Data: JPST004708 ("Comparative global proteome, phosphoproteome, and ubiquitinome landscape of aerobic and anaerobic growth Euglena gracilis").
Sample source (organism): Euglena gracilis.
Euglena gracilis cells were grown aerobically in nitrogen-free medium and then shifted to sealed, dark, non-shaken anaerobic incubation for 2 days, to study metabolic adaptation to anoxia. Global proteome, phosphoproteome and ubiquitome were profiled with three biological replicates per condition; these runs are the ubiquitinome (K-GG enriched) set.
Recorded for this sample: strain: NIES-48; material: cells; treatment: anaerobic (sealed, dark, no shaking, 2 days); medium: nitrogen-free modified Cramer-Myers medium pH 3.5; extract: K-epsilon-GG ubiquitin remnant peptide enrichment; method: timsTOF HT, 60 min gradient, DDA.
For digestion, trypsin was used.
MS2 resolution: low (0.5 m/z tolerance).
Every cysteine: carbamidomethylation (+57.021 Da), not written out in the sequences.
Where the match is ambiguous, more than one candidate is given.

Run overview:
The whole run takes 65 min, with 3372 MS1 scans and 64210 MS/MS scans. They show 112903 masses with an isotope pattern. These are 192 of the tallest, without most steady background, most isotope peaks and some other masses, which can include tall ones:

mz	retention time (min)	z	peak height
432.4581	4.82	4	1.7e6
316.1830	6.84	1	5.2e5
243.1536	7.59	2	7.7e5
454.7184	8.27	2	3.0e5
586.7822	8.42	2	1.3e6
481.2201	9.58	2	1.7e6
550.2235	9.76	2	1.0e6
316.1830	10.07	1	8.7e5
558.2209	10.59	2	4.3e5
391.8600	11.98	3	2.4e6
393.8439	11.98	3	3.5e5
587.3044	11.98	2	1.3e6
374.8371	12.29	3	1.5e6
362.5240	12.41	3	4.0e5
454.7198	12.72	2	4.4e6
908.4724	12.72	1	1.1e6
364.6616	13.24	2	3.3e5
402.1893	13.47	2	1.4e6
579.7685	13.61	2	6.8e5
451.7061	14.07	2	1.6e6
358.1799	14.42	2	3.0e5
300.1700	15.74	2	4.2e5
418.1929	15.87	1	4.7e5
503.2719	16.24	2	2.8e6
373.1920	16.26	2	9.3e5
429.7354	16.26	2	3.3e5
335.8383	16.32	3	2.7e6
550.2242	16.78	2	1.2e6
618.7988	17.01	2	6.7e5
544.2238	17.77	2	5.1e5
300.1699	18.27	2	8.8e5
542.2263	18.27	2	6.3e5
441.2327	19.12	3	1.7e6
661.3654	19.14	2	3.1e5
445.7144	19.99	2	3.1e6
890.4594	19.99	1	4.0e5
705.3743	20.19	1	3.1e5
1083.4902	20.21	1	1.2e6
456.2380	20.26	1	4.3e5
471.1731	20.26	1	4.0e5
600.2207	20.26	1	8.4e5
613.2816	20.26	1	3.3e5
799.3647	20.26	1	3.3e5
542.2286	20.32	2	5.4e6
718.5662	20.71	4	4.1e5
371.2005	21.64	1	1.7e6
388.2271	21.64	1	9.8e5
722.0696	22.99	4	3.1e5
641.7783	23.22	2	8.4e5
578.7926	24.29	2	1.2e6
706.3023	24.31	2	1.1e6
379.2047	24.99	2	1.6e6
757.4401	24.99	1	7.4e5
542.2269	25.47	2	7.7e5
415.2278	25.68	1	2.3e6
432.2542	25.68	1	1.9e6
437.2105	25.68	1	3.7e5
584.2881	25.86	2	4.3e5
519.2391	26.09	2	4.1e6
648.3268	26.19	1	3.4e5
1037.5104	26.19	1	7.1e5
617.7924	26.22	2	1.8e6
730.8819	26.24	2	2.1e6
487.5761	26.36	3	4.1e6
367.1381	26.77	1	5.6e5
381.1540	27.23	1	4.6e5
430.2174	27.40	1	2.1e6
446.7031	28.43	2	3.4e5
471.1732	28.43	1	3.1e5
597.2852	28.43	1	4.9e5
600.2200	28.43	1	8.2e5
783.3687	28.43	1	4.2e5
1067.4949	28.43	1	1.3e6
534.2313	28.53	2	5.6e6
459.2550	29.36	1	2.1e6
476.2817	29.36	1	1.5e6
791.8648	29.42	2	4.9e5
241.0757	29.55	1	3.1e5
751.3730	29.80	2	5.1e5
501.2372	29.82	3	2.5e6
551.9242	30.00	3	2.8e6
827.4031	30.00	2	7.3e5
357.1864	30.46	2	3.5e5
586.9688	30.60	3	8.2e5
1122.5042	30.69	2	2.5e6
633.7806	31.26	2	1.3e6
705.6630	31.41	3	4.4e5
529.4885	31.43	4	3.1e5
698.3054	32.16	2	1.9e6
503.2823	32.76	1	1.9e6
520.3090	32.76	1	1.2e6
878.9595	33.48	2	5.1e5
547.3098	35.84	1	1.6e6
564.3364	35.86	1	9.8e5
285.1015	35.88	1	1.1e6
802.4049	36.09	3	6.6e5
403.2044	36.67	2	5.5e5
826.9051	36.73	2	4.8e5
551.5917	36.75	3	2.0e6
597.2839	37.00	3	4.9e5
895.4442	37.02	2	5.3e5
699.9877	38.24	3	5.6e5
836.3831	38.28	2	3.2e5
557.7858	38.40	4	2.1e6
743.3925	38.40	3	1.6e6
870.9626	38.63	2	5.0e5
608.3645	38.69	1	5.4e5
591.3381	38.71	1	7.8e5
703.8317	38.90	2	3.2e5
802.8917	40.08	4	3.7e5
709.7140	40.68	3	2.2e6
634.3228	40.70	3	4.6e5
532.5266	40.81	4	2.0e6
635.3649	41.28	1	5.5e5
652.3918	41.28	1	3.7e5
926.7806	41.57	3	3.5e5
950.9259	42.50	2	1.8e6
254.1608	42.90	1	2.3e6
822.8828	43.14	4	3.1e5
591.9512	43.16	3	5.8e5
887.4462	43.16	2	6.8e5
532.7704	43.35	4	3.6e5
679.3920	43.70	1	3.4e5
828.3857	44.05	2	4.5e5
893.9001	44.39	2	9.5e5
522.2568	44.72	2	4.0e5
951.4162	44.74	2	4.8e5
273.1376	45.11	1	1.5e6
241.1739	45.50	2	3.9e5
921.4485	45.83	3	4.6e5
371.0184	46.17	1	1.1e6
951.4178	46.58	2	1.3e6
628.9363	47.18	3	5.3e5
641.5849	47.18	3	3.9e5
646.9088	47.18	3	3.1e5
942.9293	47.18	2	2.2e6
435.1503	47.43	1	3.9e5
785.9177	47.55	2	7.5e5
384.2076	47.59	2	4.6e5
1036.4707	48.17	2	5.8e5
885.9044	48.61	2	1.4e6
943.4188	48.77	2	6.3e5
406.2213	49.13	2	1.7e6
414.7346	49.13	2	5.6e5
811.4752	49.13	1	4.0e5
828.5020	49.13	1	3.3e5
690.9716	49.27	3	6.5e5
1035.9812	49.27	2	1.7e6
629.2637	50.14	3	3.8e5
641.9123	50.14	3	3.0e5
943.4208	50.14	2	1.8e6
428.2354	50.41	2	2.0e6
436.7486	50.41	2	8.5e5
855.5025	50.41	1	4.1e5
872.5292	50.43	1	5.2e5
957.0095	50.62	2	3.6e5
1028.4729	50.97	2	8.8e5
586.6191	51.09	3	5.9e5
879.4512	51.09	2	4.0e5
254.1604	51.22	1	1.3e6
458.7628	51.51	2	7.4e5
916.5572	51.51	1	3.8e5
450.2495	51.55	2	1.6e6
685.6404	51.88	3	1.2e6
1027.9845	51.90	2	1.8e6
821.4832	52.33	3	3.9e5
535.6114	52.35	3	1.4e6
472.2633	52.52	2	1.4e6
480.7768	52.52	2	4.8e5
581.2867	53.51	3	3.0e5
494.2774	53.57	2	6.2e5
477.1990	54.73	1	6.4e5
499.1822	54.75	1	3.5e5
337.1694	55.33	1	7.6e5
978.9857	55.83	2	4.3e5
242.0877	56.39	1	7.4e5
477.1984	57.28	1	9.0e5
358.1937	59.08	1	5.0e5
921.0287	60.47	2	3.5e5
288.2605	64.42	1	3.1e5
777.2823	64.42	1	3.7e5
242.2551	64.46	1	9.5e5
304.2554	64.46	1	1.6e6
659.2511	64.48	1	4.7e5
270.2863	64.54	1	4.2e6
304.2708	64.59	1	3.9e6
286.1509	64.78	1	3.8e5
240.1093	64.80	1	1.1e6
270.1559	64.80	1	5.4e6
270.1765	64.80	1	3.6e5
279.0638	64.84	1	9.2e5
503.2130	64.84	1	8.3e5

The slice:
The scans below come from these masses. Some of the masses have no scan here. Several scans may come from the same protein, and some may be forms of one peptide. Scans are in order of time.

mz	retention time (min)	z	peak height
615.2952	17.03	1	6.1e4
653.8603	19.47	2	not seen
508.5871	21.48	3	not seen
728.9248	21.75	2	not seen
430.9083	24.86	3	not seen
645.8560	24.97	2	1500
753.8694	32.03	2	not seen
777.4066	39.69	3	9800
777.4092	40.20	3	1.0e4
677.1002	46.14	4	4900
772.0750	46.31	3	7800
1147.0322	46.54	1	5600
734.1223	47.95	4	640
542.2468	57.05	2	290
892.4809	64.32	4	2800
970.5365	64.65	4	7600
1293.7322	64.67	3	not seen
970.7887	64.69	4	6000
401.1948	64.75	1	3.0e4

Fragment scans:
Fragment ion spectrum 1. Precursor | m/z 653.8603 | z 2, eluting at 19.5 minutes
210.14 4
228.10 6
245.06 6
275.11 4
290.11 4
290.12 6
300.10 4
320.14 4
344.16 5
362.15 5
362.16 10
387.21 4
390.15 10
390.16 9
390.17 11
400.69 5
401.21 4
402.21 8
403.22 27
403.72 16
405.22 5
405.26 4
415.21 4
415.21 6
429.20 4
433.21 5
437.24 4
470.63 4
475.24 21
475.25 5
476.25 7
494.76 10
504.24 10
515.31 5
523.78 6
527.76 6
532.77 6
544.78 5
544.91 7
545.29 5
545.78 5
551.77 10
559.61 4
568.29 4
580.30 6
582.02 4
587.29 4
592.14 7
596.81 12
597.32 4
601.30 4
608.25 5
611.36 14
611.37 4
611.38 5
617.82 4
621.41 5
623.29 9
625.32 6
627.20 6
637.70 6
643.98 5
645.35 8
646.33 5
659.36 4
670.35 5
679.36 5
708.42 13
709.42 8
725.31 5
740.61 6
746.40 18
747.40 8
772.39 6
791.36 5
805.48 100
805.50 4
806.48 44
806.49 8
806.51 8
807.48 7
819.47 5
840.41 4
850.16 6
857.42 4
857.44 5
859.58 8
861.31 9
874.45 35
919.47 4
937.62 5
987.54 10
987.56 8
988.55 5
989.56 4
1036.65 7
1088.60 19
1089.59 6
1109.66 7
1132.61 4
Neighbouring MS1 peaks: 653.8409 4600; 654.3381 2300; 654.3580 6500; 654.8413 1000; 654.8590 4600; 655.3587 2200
Ions assigned: 290.12 y2, 320.14 b3, 403.22 y3, 405.22 a4, 415.21 b4-H2O, 433.21 b4, 494.76 y7^2+, 746.40 y5, 747.40 y5 M+1, 857.44 y6-NH3, 874.45 y6, 987.54 y7, 1088.60 y8, 1089.59 y8 M+1, 1132.61 b9
Peptide: FATIQTK(+114.04)IDR (firm, 99%)

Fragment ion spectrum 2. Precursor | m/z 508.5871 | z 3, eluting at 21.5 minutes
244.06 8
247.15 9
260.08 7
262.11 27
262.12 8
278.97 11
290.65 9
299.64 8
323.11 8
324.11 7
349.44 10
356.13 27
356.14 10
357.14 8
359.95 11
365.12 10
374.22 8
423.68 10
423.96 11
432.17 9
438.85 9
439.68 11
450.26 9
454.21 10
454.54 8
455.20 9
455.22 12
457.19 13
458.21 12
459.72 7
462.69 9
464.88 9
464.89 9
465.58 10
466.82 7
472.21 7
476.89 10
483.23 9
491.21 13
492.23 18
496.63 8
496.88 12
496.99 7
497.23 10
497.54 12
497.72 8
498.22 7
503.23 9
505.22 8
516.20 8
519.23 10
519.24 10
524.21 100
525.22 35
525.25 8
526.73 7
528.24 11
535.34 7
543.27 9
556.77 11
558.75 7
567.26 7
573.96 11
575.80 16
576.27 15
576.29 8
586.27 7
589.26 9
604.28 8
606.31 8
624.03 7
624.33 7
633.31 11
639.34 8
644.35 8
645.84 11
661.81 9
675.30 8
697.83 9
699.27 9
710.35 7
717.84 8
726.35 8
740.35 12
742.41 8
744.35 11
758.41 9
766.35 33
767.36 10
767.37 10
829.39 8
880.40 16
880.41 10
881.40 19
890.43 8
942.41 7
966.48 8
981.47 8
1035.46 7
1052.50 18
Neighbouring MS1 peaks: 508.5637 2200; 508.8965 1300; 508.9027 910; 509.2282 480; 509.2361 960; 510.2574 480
Ions assigned: 244.06 y2-H2O, 260.08 b2, 262.11 y2, 356.13 b3-NH3, 454.21 b4-H2O, 455.22 b4-NH3, 472.21 b4, 491.21 y7^2+, 524.21 y4, 525.22 y4 M+1, 526.73 y8^2+, 543.27 b5, 576.27 y9^2+, 633.31 y10^2+, 644.35 b6, 740.35 b7-H2O, 758.41 b7, 766.35 y5, 767.36 y5 M+1, 880.40 y6, 981.47 y7, 1035.46 y8-NH3, 1052.50 y8
Peptide: QMIVATNK(+114.04)FDDK (firm, 99%)

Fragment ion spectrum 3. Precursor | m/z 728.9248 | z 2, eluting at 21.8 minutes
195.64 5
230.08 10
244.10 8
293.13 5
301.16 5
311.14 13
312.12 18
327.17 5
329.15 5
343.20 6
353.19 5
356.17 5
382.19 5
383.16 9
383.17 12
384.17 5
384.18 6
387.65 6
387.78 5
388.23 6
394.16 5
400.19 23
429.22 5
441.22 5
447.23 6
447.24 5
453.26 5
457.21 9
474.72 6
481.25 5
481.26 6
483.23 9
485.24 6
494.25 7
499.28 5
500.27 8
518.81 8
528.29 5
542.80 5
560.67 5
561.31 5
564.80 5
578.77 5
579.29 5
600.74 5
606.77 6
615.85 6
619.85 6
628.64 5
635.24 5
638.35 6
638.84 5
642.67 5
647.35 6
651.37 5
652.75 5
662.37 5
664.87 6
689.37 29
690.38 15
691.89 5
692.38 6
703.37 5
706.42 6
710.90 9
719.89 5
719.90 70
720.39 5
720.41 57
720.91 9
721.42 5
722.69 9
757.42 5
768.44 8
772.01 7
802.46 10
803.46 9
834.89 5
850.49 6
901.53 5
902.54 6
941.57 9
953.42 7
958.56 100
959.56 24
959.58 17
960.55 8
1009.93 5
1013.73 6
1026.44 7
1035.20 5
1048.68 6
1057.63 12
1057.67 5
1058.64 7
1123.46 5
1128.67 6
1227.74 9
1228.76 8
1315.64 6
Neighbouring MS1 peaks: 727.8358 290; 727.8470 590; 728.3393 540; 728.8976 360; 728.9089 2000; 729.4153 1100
Ions assigned: 230.08 b2, 244.10 y2-NH3, 301.16 a3, 311.14 b3-H2O, 312.12 b3-NH3, 329.15 b3, 343.20 y3-NH3, 382.19 b4-H2O, 383.17 b4-NH3, 400.19 b4, 429.22 y4-H2O, 447.23 y4, 481.26 b5-H2O, 499.28 b5, 528.29 a6, 638.35 b7-NH3, 689.37 y5, 690.38 y5 M+1, 719.90 precursor-H2O^2+, 768.44 b8, 802.46 y6, 901.53 y7, 941.57 y8-NH3, 958.56 y8, 959.56 y8 M+1, 1057.63 y9, 1128.67 y10, 1227.74 y11, 1228.76 y11 M+1
Peptide: QTVAVGVIK(+114.04)SVNK (firm, 98%)

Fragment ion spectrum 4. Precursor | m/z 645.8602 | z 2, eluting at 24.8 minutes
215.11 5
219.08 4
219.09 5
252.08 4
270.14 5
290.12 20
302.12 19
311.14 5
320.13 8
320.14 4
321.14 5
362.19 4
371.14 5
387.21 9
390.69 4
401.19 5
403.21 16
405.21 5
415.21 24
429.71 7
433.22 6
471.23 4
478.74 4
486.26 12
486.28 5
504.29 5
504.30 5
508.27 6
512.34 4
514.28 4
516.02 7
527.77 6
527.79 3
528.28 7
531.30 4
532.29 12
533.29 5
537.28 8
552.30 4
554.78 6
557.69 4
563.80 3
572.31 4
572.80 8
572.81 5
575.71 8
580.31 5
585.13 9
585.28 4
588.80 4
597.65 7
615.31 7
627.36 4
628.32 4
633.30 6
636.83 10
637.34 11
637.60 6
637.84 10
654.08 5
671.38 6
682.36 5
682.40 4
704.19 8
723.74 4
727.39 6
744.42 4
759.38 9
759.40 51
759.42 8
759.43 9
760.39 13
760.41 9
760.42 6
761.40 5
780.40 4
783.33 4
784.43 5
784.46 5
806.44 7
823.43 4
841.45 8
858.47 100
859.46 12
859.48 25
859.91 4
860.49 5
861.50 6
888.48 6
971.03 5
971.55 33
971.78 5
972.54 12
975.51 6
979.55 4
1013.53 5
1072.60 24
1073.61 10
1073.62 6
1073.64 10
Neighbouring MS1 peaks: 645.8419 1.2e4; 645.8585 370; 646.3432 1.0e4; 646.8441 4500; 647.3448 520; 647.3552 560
Ions assigned: 219.09 b2, 290.12 y2, 302.12 b3-H2O, 320.13 b3, 403.21 y3, 405.21 a4, 415.21 b4-H2O, 433.22 b4, 486.26 y7^2+, 514.28 b5-H2O, 532.29 b5, 533.29 b5 M+1, 537.28 y8^2+, 572.80 y9^2+, 627.36 y4-H2O, 636.83 precursor-H2O^2+, 759.40 y5, 841.45 y6-NH3, 858.47 y6, 859.46 y6 M+1, 888.48 b7, 971.55 y7, 1072.60 y8, 1073.61 y8 M+1
Peptide: FATIVNK(+114.04)IDR (firm, 99%)

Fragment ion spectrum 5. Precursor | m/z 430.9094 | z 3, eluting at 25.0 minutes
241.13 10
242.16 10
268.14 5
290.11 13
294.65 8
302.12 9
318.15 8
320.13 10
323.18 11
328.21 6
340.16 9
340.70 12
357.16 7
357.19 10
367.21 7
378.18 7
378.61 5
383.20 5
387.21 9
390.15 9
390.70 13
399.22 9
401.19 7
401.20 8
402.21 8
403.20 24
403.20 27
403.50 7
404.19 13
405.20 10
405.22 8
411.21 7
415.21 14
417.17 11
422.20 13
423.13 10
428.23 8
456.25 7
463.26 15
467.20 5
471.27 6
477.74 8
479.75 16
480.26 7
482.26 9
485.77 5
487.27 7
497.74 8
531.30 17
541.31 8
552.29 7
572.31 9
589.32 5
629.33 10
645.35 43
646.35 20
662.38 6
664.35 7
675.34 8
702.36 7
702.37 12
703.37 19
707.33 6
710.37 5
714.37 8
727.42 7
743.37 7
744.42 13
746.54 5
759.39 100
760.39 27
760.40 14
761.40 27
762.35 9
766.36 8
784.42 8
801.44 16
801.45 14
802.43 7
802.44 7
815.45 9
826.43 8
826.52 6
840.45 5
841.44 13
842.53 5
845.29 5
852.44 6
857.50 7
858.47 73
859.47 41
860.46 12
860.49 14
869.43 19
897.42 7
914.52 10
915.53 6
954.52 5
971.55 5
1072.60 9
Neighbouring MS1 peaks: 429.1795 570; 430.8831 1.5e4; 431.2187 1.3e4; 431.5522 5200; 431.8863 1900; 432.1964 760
The same neutral mass as scan 4, in a different charge state and at about the same time. Recurring here: scan 4's b3, y2, y3, y5, y6, y7, y8 and y9^2+.
Ions assigned: 290.11 y2, 302.12 b3-H2O, 320.13 b3, 403.20 y3, 415.21 b4-H2O, 572.31 y9^2+, 645.35 y4, 759.39 y5, 760.39 y5 M+1, 840.45 y6-H2O, 841.44 y6-NH3, 842.53 y6-NH3 M+1, 858.47 y6, 859.47 y6 M+1, 954.52 y7-NH3, 971.55 y7, 1072.60 y8
Peptide: FATIVNK(+114.04)IDR (firm, 99%)

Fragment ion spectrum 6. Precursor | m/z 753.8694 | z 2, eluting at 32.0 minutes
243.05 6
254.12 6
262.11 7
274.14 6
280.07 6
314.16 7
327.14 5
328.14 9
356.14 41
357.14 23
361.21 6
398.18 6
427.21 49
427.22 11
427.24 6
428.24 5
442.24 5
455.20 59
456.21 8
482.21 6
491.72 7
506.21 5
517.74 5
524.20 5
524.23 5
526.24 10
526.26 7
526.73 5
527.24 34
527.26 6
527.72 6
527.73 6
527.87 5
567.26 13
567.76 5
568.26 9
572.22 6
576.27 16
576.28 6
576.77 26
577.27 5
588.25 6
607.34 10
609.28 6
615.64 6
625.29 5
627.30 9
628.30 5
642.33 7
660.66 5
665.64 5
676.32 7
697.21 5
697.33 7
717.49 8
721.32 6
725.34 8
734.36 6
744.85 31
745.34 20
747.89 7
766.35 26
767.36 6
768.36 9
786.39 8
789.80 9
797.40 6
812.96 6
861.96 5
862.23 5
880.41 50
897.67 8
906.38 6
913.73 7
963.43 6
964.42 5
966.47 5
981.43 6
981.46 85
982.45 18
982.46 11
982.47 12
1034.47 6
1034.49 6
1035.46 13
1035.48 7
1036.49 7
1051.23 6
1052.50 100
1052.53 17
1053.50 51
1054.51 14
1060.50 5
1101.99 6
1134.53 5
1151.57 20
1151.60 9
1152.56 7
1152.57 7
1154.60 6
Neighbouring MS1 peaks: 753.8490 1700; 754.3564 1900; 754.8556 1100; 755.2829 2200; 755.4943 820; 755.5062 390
Against scan 2, this peptide measures about 17.02 Da lighter. Shared peaks include scan 2's y2, y4, y5, y6, y7, y8 and y9^2+. Shifted by that mass: scan 2's b2 to 243.05, b4 to 455.20, b5 to 526.24, b6 to 627.30.
Ions assigned: 243.05 b2, 262.11 y2, 328.14 a3, 356.14 b3, 427.21 a4, 455.20 b4, 456.21 b4 M+1, 506.21 y4-H2O, 524.23 y4, 526.24 b5, 527.24 y8^2+, 567.26 y9-H2O^2+, 576.77 y9^2+, 609.28 b6-H2O, 627.30 b6, 744.85 precursor-H2O^2+, 766.35 y5, 767.36 y5 M+1, 880.41 y6, 963.43 y7-H2O, 966.47 b8-NH3, 981.46 y7, 982.45 y7 M+1, 1034.47 y8-H2O, 1035.46 y8-NH3, 1052.50 y8, 1134.53 y9-NH3, 1151.57 y9
Peptide: (-17.03)-QMIVATNK(+114.04)FDDK (firm, 99%)

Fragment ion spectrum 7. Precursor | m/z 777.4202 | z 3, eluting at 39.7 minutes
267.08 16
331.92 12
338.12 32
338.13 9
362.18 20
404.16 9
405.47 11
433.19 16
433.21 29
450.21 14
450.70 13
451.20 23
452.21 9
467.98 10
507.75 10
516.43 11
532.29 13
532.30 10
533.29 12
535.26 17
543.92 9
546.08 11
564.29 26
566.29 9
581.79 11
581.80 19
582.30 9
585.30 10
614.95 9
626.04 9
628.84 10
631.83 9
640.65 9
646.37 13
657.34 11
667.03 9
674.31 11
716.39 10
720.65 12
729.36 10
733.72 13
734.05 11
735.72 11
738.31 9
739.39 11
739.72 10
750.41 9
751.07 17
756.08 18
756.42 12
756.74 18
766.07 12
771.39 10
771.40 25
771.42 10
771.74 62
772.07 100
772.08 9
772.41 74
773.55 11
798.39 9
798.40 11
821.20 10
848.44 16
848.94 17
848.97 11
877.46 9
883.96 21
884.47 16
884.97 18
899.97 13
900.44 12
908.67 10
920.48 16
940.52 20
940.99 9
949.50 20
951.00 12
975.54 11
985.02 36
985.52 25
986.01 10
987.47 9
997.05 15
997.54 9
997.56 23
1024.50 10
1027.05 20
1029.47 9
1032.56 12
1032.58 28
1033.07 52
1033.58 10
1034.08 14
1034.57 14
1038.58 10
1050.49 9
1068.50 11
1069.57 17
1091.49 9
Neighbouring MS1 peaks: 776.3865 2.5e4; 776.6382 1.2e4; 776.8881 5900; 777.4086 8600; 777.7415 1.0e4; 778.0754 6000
Ions assigned: 267.08 b2, 338.12 b3, 362.18 y3, 433.21 y4, 451.20 b4, 452.21 b4 M+1, 532.29 y5, 535.26 b10^2+, 564.29 b5, 716.39 y12^2+, 771.74 precursor-H2O^3+, 798.40 b7, 848.44 y14^2+, 883.96 y15^2+, 899.97 b15^2+, 920.48 y8, 940.52 y16^2+ or b16-H2O^2+, 949.50 b16^2+, 985.02 b17^2+, 997.05 y17^2+, 1033.07 y18^2+, 1069.57 b10
Peptide: EHALLAYTLGVK(+114.04)QM(+15.99)IVATNK (firm, 98%)

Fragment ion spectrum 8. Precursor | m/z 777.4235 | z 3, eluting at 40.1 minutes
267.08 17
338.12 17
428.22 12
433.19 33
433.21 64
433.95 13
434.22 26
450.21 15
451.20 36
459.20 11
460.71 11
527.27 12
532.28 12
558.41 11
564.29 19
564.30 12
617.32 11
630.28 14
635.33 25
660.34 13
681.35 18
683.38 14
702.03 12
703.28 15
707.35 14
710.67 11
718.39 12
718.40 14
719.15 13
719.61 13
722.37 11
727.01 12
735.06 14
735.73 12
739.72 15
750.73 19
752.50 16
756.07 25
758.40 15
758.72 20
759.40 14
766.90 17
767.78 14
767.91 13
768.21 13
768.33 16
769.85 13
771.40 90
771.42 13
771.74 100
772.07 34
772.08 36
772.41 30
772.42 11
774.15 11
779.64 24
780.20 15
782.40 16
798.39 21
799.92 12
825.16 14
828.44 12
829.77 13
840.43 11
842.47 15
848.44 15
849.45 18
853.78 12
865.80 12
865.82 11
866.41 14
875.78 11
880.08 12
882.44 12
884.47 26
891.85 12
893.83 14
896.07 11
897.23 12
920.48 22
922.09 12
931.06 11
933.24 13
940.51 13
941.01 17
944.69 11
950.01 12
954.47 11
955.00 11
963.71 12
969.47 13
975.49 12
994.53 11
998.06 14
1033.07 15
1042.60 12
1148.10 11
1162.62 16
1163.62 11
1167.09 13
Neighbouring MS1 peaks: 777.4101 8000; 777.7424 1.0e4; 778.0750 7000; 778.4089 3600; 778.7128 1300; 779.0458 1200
The same precursor as scan 7 and at about the same time. Recurring here: that scan's b3, b4, b5, b7, y4, y5, y8 and y14^2+.
Ions assigned: 267.08 b2, 338.12 b3, 433.21 y4, 450.21 b8^2+, 451.20 b4, 532.28 y5, 564.29 b5, 617.32 b6-H2O, 635.33 b6, 766.90 y13^2+, 769.85 b13^2+, 771.74 precursor-H2O^3+, 798.39 b7, 848.44 y14^2+, 920.48 y8, 940.51 y16^2+ or b16-H2O^2+, 994.53 b9-H2O, 1162.62 y9, 1163.62 y9 M+1
Peptide: EHALLAYTLGVK(+114.04)QM(+15.99)IVATNK (firm, 99%)

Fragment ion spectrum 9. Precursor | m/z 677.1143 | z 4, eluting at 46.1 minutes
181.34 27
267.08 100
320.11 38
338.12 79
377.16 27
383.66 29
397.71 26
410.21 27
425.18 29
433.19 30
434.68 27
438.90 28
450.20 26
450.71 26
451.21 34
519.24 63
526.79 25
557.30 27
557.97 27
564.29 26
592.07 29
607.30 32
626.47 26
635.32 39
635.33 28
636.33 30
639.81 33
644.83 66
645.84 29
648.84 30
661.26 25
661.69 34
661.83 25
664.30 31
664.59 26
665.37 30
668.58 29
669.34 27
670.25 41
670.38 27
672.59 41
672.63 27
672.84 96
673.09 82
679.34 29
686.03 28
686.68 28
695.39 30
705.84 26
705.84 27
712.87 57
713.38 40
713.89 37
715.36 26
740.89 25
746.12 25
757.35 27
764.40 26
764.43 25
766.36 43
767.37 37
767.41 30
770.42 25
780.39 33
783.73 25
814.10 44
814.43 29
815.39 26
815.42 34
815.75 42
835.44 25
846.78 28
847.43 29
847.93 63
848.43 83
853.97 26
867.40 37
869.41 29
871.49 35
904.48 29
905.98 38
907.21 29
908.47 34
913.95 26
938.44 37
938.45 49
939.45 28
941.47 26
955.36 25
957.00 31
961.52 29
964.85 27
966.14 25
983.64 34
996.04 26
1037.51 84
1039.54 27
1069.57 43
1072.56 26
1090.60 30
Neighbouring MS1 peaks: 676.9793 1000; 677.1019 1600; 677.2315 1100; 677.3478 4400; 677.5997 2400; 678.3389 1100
Against scan 8, this peptide measures about 375.18 Da heavier. The peaks in common include that scan's b2, b3, b4, b5, b6 and b8^2+.
Ions assigned: 267.08 b2, 320.11 b3-H2O, 338.12 b3, 377.16 y3, 383.66 y6^2+, 433.19 b4-H2O or b12^3+, 450.20 b8^2+, 451.21 b4, 519.24 y9^2+ or b14^3+, 564.29 b5, 635.32 b6, 648.84 b12^2+, 672.84 precursor-H2O^4+, 705.84 y12^2+, 712.87 b13^2+, 766.36 y6, 780.39 b7-H2O, 814.10 y22^3+, 815.75 b22^3+, 835.44 b15^2+, 847.93 y15^2+, 867.40 y7, 904.48 y16^2+, 938.45 y8, 939.45 y8 M+1, 961.52 b18-H2O^2+, 1037.51 y9, 1069.57 b10
Peptide: EHALLAYTLGVKQMIVATNKFDDK (firm, 99%)

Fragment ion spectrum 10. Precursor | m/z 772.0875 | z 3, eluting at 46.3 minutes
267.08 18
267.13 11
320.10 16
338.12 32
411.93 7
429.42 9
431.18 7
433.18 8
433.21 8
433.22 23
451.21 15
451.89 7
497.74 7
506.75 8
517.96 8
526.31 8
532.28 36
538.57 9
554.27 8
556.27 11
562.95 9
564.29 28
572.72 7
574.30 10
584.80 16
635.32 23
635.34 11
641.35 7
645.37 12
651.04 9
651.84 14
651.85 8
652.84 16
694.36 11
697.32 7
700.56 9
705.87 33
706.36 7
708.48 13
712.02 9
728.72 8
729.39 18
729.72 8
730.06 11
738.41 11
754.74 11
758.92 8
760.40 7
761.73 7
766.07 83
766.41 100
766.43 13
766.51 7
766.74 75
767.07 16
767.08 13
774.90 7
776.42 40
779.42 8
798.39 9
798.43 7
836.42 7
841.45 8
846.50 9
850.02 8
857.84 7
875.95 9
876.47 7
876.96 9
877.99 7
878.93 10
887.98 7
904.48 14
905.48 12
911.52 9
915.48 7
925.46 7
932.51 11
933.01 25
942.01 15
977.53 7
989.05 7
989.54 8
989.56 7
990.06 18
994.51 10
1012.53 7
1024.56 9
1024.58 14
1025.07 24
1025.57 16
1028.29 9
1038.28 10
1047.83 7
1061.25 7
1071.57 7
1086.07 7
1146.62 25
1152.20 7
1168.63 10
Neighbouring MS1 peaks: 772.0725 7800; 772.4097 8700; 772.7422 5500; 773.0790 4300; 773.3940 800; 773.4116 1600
Against scan 7, the neutral mass is about 16.00 Da lighter. Recurring here: scan 7's b2, b3, b4, b5, b7, y4 and y5. Shifted by that mass, divided by the ion's charge: that scan's y8 to 904.48, y12^2+ to 708.48, y15^2+ to 875.95, y17^2+ to 989.54, y18^2+ to 1025.07.
Ions assigned: 267.08 b2, 320.10 b3-H2O, 338.12 b3, 433.22 y4, 451.21 b4, 526.31 b10-H2O^2+, 532.28 y5, 564.29 b5, 584.80 b11^2+, 635.32 b6, 645.37 y6, 651.84 y11^2+ or b17^3+, 705.87 b12^2+, 708.48 y12^2+, 758.92 y13^2+, 766.41 precursor-H2O^3+, 776.42 y7, 798.39 b7, 875.95 y15^2+, 904.48 y8, 932.51 y16^2+ or b16-H2O^2+, 942.01 b16^2+, 989.54 y17^2+, 994.51 b9-H2O, 1012.53 b9, 1025.07 y18^2+, 1146.62 y9, 1168.63 b11
Peptide: EHALLAYTLGVK(+114.04)QMIVATNK (firm, 99%)

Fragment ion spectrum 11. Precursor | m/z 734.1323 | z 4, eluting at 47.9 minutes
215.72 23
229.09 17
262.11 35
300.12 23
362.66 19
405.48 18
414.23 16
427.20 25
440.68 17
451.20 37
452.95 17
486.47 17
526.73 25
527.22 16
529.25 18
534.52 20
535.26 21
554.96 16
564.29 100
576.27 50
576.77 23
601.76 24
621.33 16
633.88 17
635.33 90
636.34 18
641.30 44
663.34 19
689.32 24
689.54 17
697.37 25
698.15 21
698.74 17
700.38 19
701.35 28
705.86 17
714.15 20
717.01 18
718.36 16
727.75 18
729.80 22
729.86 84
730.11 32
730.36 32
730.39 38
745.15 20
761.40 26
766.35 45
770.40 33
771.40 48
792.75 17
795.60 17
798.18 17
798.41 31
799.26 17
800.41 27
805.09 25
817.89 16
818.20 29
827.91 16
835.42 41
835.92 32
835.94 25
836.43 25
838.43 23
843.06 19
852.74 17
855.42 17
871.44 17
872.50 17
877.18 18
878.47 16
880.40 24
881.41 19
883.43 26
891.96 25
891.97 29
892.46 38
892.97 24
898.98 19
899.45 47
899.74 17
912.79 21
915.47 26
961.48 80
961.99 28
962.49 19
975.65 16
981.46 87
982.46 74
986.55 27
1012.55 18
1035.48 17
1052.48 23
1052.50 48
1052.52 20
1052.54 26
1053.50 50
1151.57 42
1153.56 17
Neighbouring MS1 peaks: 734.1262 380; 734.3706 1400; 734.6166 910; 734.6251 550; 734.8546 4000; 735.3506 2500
Compared with scan 9, this peptide measures about 228.07 Da heavier. The peaks in common include that scan's b4, b5 and b6. Shifted by that mass, divided by the ion's charge: that scan's y15^2+ to 961.48.
Ions assigned: 262.11 y2, 451.20 b4, 535.26 b10^2+, 564.29 b5, 576.27 y9^2+, 635.33 b6, 636.34 b6 M+1, 641.30 y15^3+, 705.86 b12^2+, 729.86 precursor-H2O^4+, 766.35 y5, 770.40 b13^2+ or a7, 798.41 b7, 799.26 b7 M+1, 835.42 b14^2+, 871.44 a8, 880.40 y6, 892.46 b15^2+, 899.45 b8, 961.48 y15^2+, 981.46 y7, 1012.55 b9, 1035.48 y8-NH3, 1052.50 y8, 1151.57 y9
Peptide: EHALLAYTLGVK(+114.04)QMIVATNK(+114.04)FDDK (good, 90%)

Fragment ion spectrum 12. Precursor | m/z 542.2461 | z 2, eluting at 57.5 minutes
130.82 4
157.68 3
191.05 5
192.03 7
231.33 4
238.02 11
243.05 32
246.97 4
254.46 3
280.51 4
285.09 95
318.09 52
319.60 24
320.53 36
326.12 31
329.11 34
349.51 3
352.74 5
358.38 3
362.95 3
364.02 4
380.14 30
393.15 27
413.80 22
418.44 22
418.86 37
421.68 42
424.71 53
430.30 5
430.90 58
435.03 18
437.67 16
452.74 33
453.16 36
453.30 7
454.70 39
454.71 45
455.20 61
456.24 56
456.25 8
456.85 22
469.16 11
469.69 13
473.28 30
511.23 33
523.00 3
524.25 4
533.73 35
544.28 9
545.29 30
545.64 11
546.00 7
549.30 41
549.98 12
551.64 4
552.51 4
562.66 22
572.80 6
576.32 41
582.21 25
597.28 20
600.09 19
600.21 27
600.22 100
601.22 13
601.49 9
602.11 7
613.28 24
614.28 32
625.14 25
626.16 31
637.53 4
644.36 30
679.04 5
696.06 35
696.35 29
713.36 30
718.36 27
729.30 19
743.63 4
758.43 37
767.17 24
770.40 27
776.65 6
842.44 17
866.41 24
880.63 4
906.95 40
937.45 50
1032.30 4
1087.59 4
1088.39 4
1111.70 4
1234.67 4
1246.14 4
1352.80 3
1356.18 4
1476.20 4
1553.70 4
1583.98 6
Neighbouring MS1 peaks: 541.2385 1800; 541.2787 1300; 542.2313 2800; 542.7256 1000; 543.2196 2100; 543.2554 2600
Ions assigned: -
Peptide: unidentified

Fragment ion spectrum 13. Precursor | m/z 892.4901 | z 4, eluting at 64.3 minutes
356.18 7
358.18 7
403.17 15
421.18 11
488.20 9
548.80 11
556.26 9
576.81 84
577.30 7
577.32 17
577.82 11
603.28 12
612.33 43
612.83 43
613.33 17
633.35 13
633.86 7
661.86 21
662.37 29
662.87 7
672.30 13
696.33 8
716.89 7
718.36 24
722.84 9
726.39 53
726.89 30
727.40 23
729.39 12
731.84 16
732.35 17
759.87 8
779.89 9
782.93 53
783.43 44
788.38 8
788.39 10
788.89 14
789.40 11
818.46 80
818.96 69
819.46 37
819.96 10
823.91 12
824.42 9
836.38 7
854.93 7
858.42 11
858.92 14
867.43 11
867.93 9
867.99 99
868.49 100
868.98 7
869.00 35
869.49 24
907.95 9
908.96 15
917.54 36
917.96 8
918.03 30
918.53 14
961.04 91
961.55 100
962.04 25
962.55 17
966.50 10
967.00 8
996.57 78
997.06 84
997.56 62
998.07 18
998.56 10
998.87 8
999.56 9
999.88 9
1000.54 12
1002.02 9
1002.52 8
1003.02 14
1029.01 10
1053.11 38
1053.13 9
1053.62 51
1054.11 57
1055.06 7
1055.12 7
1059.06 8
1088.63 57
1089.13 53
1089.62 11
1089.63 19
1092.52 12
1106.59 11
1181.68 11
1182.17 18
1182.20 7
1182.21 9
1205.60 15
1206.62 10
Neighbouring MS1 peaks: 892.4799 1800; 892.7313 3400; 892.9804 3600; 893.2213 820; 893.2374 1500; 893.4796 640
Ions assigned: 403.17 b3-H2O or b7^2+, 421.18 b3, 576.81 y11^2+, 612.33 y18^3+ or y12^2+, 718.36 b6, 726.39 y22^3+ or y14^2+, 729.39 y6, 731.84 b13^2+, 782.93 y15^2+, 818.46 y16^2+, 823.91 b15^2+, 868.49 y17^2+, 961.55 y19^2+, 966.50 b18^2+, 997.06 y20^2+, 1002.02 b19^2+, 1053.11 y21^2+, 1059.06 b20^2+, 1088.63 y22^2+, 1092.52 b10, 1181.68 y23^2+, 1205.60 b11, 1206.62 b11 M+1
Peptide: EKYPTVSTADLWALASVVAIEVAGGPVIPFRPGR (firm, 99%)

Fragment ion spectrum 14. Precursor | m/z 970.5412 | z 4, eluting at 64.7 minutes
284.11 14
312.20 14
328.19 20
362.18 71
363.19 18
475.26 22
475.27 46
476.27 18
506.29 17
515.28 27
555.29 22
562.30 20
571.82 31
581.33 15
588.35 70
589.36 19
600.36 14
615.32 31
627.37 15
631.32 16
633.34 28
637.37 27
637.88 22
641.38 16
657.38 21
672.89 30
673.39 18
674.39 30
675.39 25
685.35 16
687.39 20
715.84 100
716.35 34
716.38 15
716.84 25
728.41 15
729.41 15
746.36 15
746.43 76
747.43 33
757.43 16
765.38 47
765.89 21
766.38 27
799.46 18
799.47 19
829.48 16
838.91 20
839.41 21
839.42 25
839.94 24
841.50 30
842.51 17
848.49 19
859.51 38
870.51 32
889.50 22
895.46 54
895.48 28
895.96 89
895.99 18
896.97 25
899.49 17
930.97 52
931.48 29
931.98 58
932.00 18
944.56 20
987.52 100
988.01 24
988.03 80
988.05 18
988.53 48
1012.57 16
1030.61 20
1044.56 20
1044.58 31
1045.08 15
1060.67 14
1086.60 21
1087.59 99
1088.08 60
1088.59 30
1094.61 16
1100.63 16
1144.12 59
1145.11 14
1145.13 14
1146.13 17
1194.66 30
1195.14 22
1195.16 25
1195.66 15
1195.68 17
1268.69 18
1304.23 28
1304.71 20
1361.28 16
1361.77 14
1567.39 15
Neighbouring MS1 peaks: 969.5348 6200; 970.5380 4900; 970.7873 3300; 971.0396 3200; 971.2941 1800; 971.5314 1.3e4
Ions assigned: 362.18 b3, 363.19 b3 M+1, 475.27 b4, 476.27 b4 M+1, 588.35 b5, 589.36 b5 M+1, 631.32 y6, 657.38 b6-H2O, 715.84 y12^2+, 728.41 b7-H2O or y7-H2O, 746.36 y7, 765.38 y13^2+, 838.91 y14^2+, 841.50 b8-H2O, 842.51 b8-H2O M+1, 859.51 b8, 895.46 y15^2+, 930.97 y16^2+, 987.52 y17^2+, 1060.67 y9, 1087.59 y19^2+, 1144.12 y20^2+, 1194.66 y21^2+, 1567.39 y28^2+ or b28^2+
Peptide: TLFLISAITSLLAFTLSLIAIFVPWSWKDTAVGQR (firm, 99%)

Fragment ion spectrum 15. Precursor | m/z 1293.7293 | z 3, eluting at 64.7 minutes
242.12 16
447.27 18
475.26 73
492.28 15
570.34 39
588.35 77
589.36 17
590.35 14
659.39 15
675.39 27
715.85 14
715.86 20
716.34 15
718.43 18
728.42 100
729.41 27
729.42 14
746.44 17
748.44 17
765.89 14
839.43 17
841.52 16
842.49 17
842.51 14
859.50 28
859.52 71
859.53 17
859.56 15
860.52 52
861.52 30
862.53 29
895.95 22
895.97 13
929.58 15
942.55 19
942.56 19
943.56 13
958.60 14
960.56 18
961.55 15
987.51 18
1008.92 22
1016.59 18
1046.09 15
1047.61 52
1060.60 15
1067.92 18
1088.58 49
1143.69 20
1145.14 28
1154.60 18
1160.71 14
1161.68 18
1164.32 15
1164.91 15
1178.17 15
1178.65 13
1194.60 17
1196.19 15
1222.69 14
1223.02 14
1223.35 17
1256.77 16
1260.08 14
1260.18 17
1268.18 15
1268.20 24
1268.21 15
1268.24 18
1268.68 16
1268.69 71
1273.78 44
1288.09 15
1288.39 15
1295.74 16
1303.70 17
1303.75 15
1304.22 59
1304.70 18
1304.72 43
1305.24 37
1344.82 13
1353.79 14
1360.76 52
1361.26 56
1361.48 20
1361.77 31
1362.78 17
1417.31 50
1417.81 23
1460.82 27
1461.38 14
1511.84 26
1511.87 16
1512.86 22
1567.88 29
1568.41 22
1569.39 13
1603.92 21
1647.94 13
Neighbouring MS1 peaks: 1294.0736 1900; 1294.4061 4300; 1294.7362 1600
The same neutral mass as scan 14, in a different charge state and at about the same time. Recurring here: scan 14's b4, b5, b8, y9, y12^2+, y17^2+ and y21^2+.
Ions assigned: 447.27 a4, 475.26 b4, 570.34 b5-H2O, 588.35 b5, 589.36 b5 M+1, 675.39 b6, 715.86 y12^2+, 718.43 a7, 728.42 b7-H2O, 729.41 b7-H2O M+1, 746.44 b7 or y7, 841.52 b8-H2O, 859.52 b8, 942.56 b9-H2O, 943.56 b9-H2O M+1, 960.56 b9, 987.51 y17^2+, 1046.09 b20^2+, 1047.61 b10, 1060.60 y9, 1160.71 b11, 1194.60 y21^2+, 1268.20 y22^2+, 1273.78 b12 or b24^2+, 1303.70 y23^2+, 1344.82 b13
Peptide: TLFLISAITSLLAFTLSLIAIFVPWSWKDTAVGQR (firm, 99%)

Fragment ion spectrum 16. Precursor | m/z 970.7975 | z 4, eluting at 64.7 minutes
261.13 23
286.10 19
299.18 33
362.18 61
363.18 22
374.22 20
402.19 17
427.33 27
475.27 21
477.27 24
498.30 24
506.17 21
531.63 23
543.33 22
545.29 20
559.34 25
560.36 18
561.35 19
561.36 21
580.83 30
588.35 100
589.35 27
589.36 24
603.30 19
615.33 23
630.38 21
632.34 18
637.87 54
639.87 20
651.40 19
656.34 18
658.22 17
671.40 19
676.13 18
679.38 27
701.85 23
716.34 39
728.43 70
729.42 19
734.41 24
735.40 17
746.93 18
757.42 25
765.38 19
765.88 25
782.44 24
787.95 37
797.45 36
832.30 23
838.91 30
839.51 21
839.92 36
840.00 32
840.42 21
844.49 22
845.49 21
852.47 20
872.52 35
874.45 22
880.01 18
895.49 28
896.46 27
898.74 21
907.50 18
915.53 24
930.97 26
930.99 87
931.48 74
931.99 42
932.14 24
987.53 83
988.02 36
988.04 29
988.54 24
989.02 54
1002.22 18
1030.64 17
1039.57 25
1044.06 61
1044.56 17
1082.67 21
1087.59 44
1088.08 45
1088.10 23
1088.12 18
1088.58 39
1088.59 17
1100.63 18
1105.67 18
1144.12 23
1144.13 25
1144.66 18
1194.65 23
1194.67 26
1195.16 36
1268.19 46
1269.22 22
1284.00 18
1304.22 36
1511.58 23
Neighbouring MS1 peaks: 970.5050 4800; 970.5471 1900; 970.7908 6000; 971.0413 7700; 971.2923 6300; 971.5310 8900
Compared with scan 15, the neutral mass is about 0.99 Da heavier. Recurring here: scan 15's b4, b5 and y12^2+.
Ions assigned: 362.18 b3, 363.18 b3 M+1, 475.27 b4, 588.35 b5, 589.35 b5 M+1, 615.33 y6-NH3, 632.34 y6, 716.34 y12^2+, 728.43 b7-H2O, 729.42 b7-H2O M+1, 797.45 y21^3+, 839.51 y14^2+, 931.48 y16^2+, 988.02 y17^2+, 1044.56 y18^2+ or y9-NH3, 1088.08 y19^2+, 1144.66 y20^2+, 1195.16 y21^2+, 1304.22 y23^2+, 1511.58 y27^2+
Peptide: TLFLISAITSLLAFTLSLIAIFVPWSWKDTAVGQ(+0.98)R (fair, 80%) / TLFLISAITSLLAFTLSLIAIFVPWSWKDTAVGQR with an M+1 precursor (speculative, 5%)

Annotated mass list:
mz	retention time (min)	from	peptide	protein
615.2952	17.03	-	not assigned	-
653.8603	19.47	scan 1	FATIQTK(+114.04)IDR	TEF
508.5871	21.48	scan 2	QMIVATNK(+114.04)FDDK	TEF
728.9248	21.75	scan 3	QTVAVGVIK(+114.04)SVNK	TEF
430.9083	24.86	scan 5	FATIVNK(+114.04)IDR	a variant or close relative of TEF
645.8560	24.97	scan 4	FATIVNK(+114.04)IDR	a variant or close relative of TEF
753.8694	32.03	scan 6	(-17.03)-QMIVATNK(+114.04)FDDK	TEF
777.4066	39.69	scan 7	EHALLAYTLGVK(+114.04)QM(+15.99)IVATNK	TEF
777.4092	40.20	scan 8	EHALLAYTLGVK(+114.04)QM(+15.99)IVATNK	TEF
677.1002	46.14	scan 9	EHALLAYTLGVKQMIVATNKFDDK	TEF
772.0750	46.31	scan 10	EHALLAYTLGVK(+114.04)QMIVATNK	TEF
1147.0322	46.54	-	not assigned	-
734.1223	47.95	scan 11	EHALLAYTLGVK(+114.04)QMIVATNK(+114.04)FDDK	TEF
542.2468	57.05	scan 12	not assigned	-
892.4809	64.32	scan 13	EKYPTVSTADLWALASVVAIEVAGGPVIPFRPGR	apx
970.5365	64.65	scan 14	TLFLISAITSLLAFTLSLIAIFVPWSWKDTAVGQR	b-IP39
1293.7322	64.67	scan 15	TLFLISAITSLLAFTLSLIAIFVPWSWKDTAVGQR	b-IP39
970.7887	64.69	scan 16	TLFLISAITSLLAFTLSLIAIFVPWSWKDTAVGQ(+0.98)R (uncertain)	b-IP39
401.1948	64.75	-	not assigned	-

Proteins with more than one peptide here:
- Scans 1, 2, 3, 4, 5, 6, 7, 8, 9, 10 and 11: 6 peptides of Elongation factor 1-alpha (TEF, P14963, Euglena gracilis) or of its close relatives.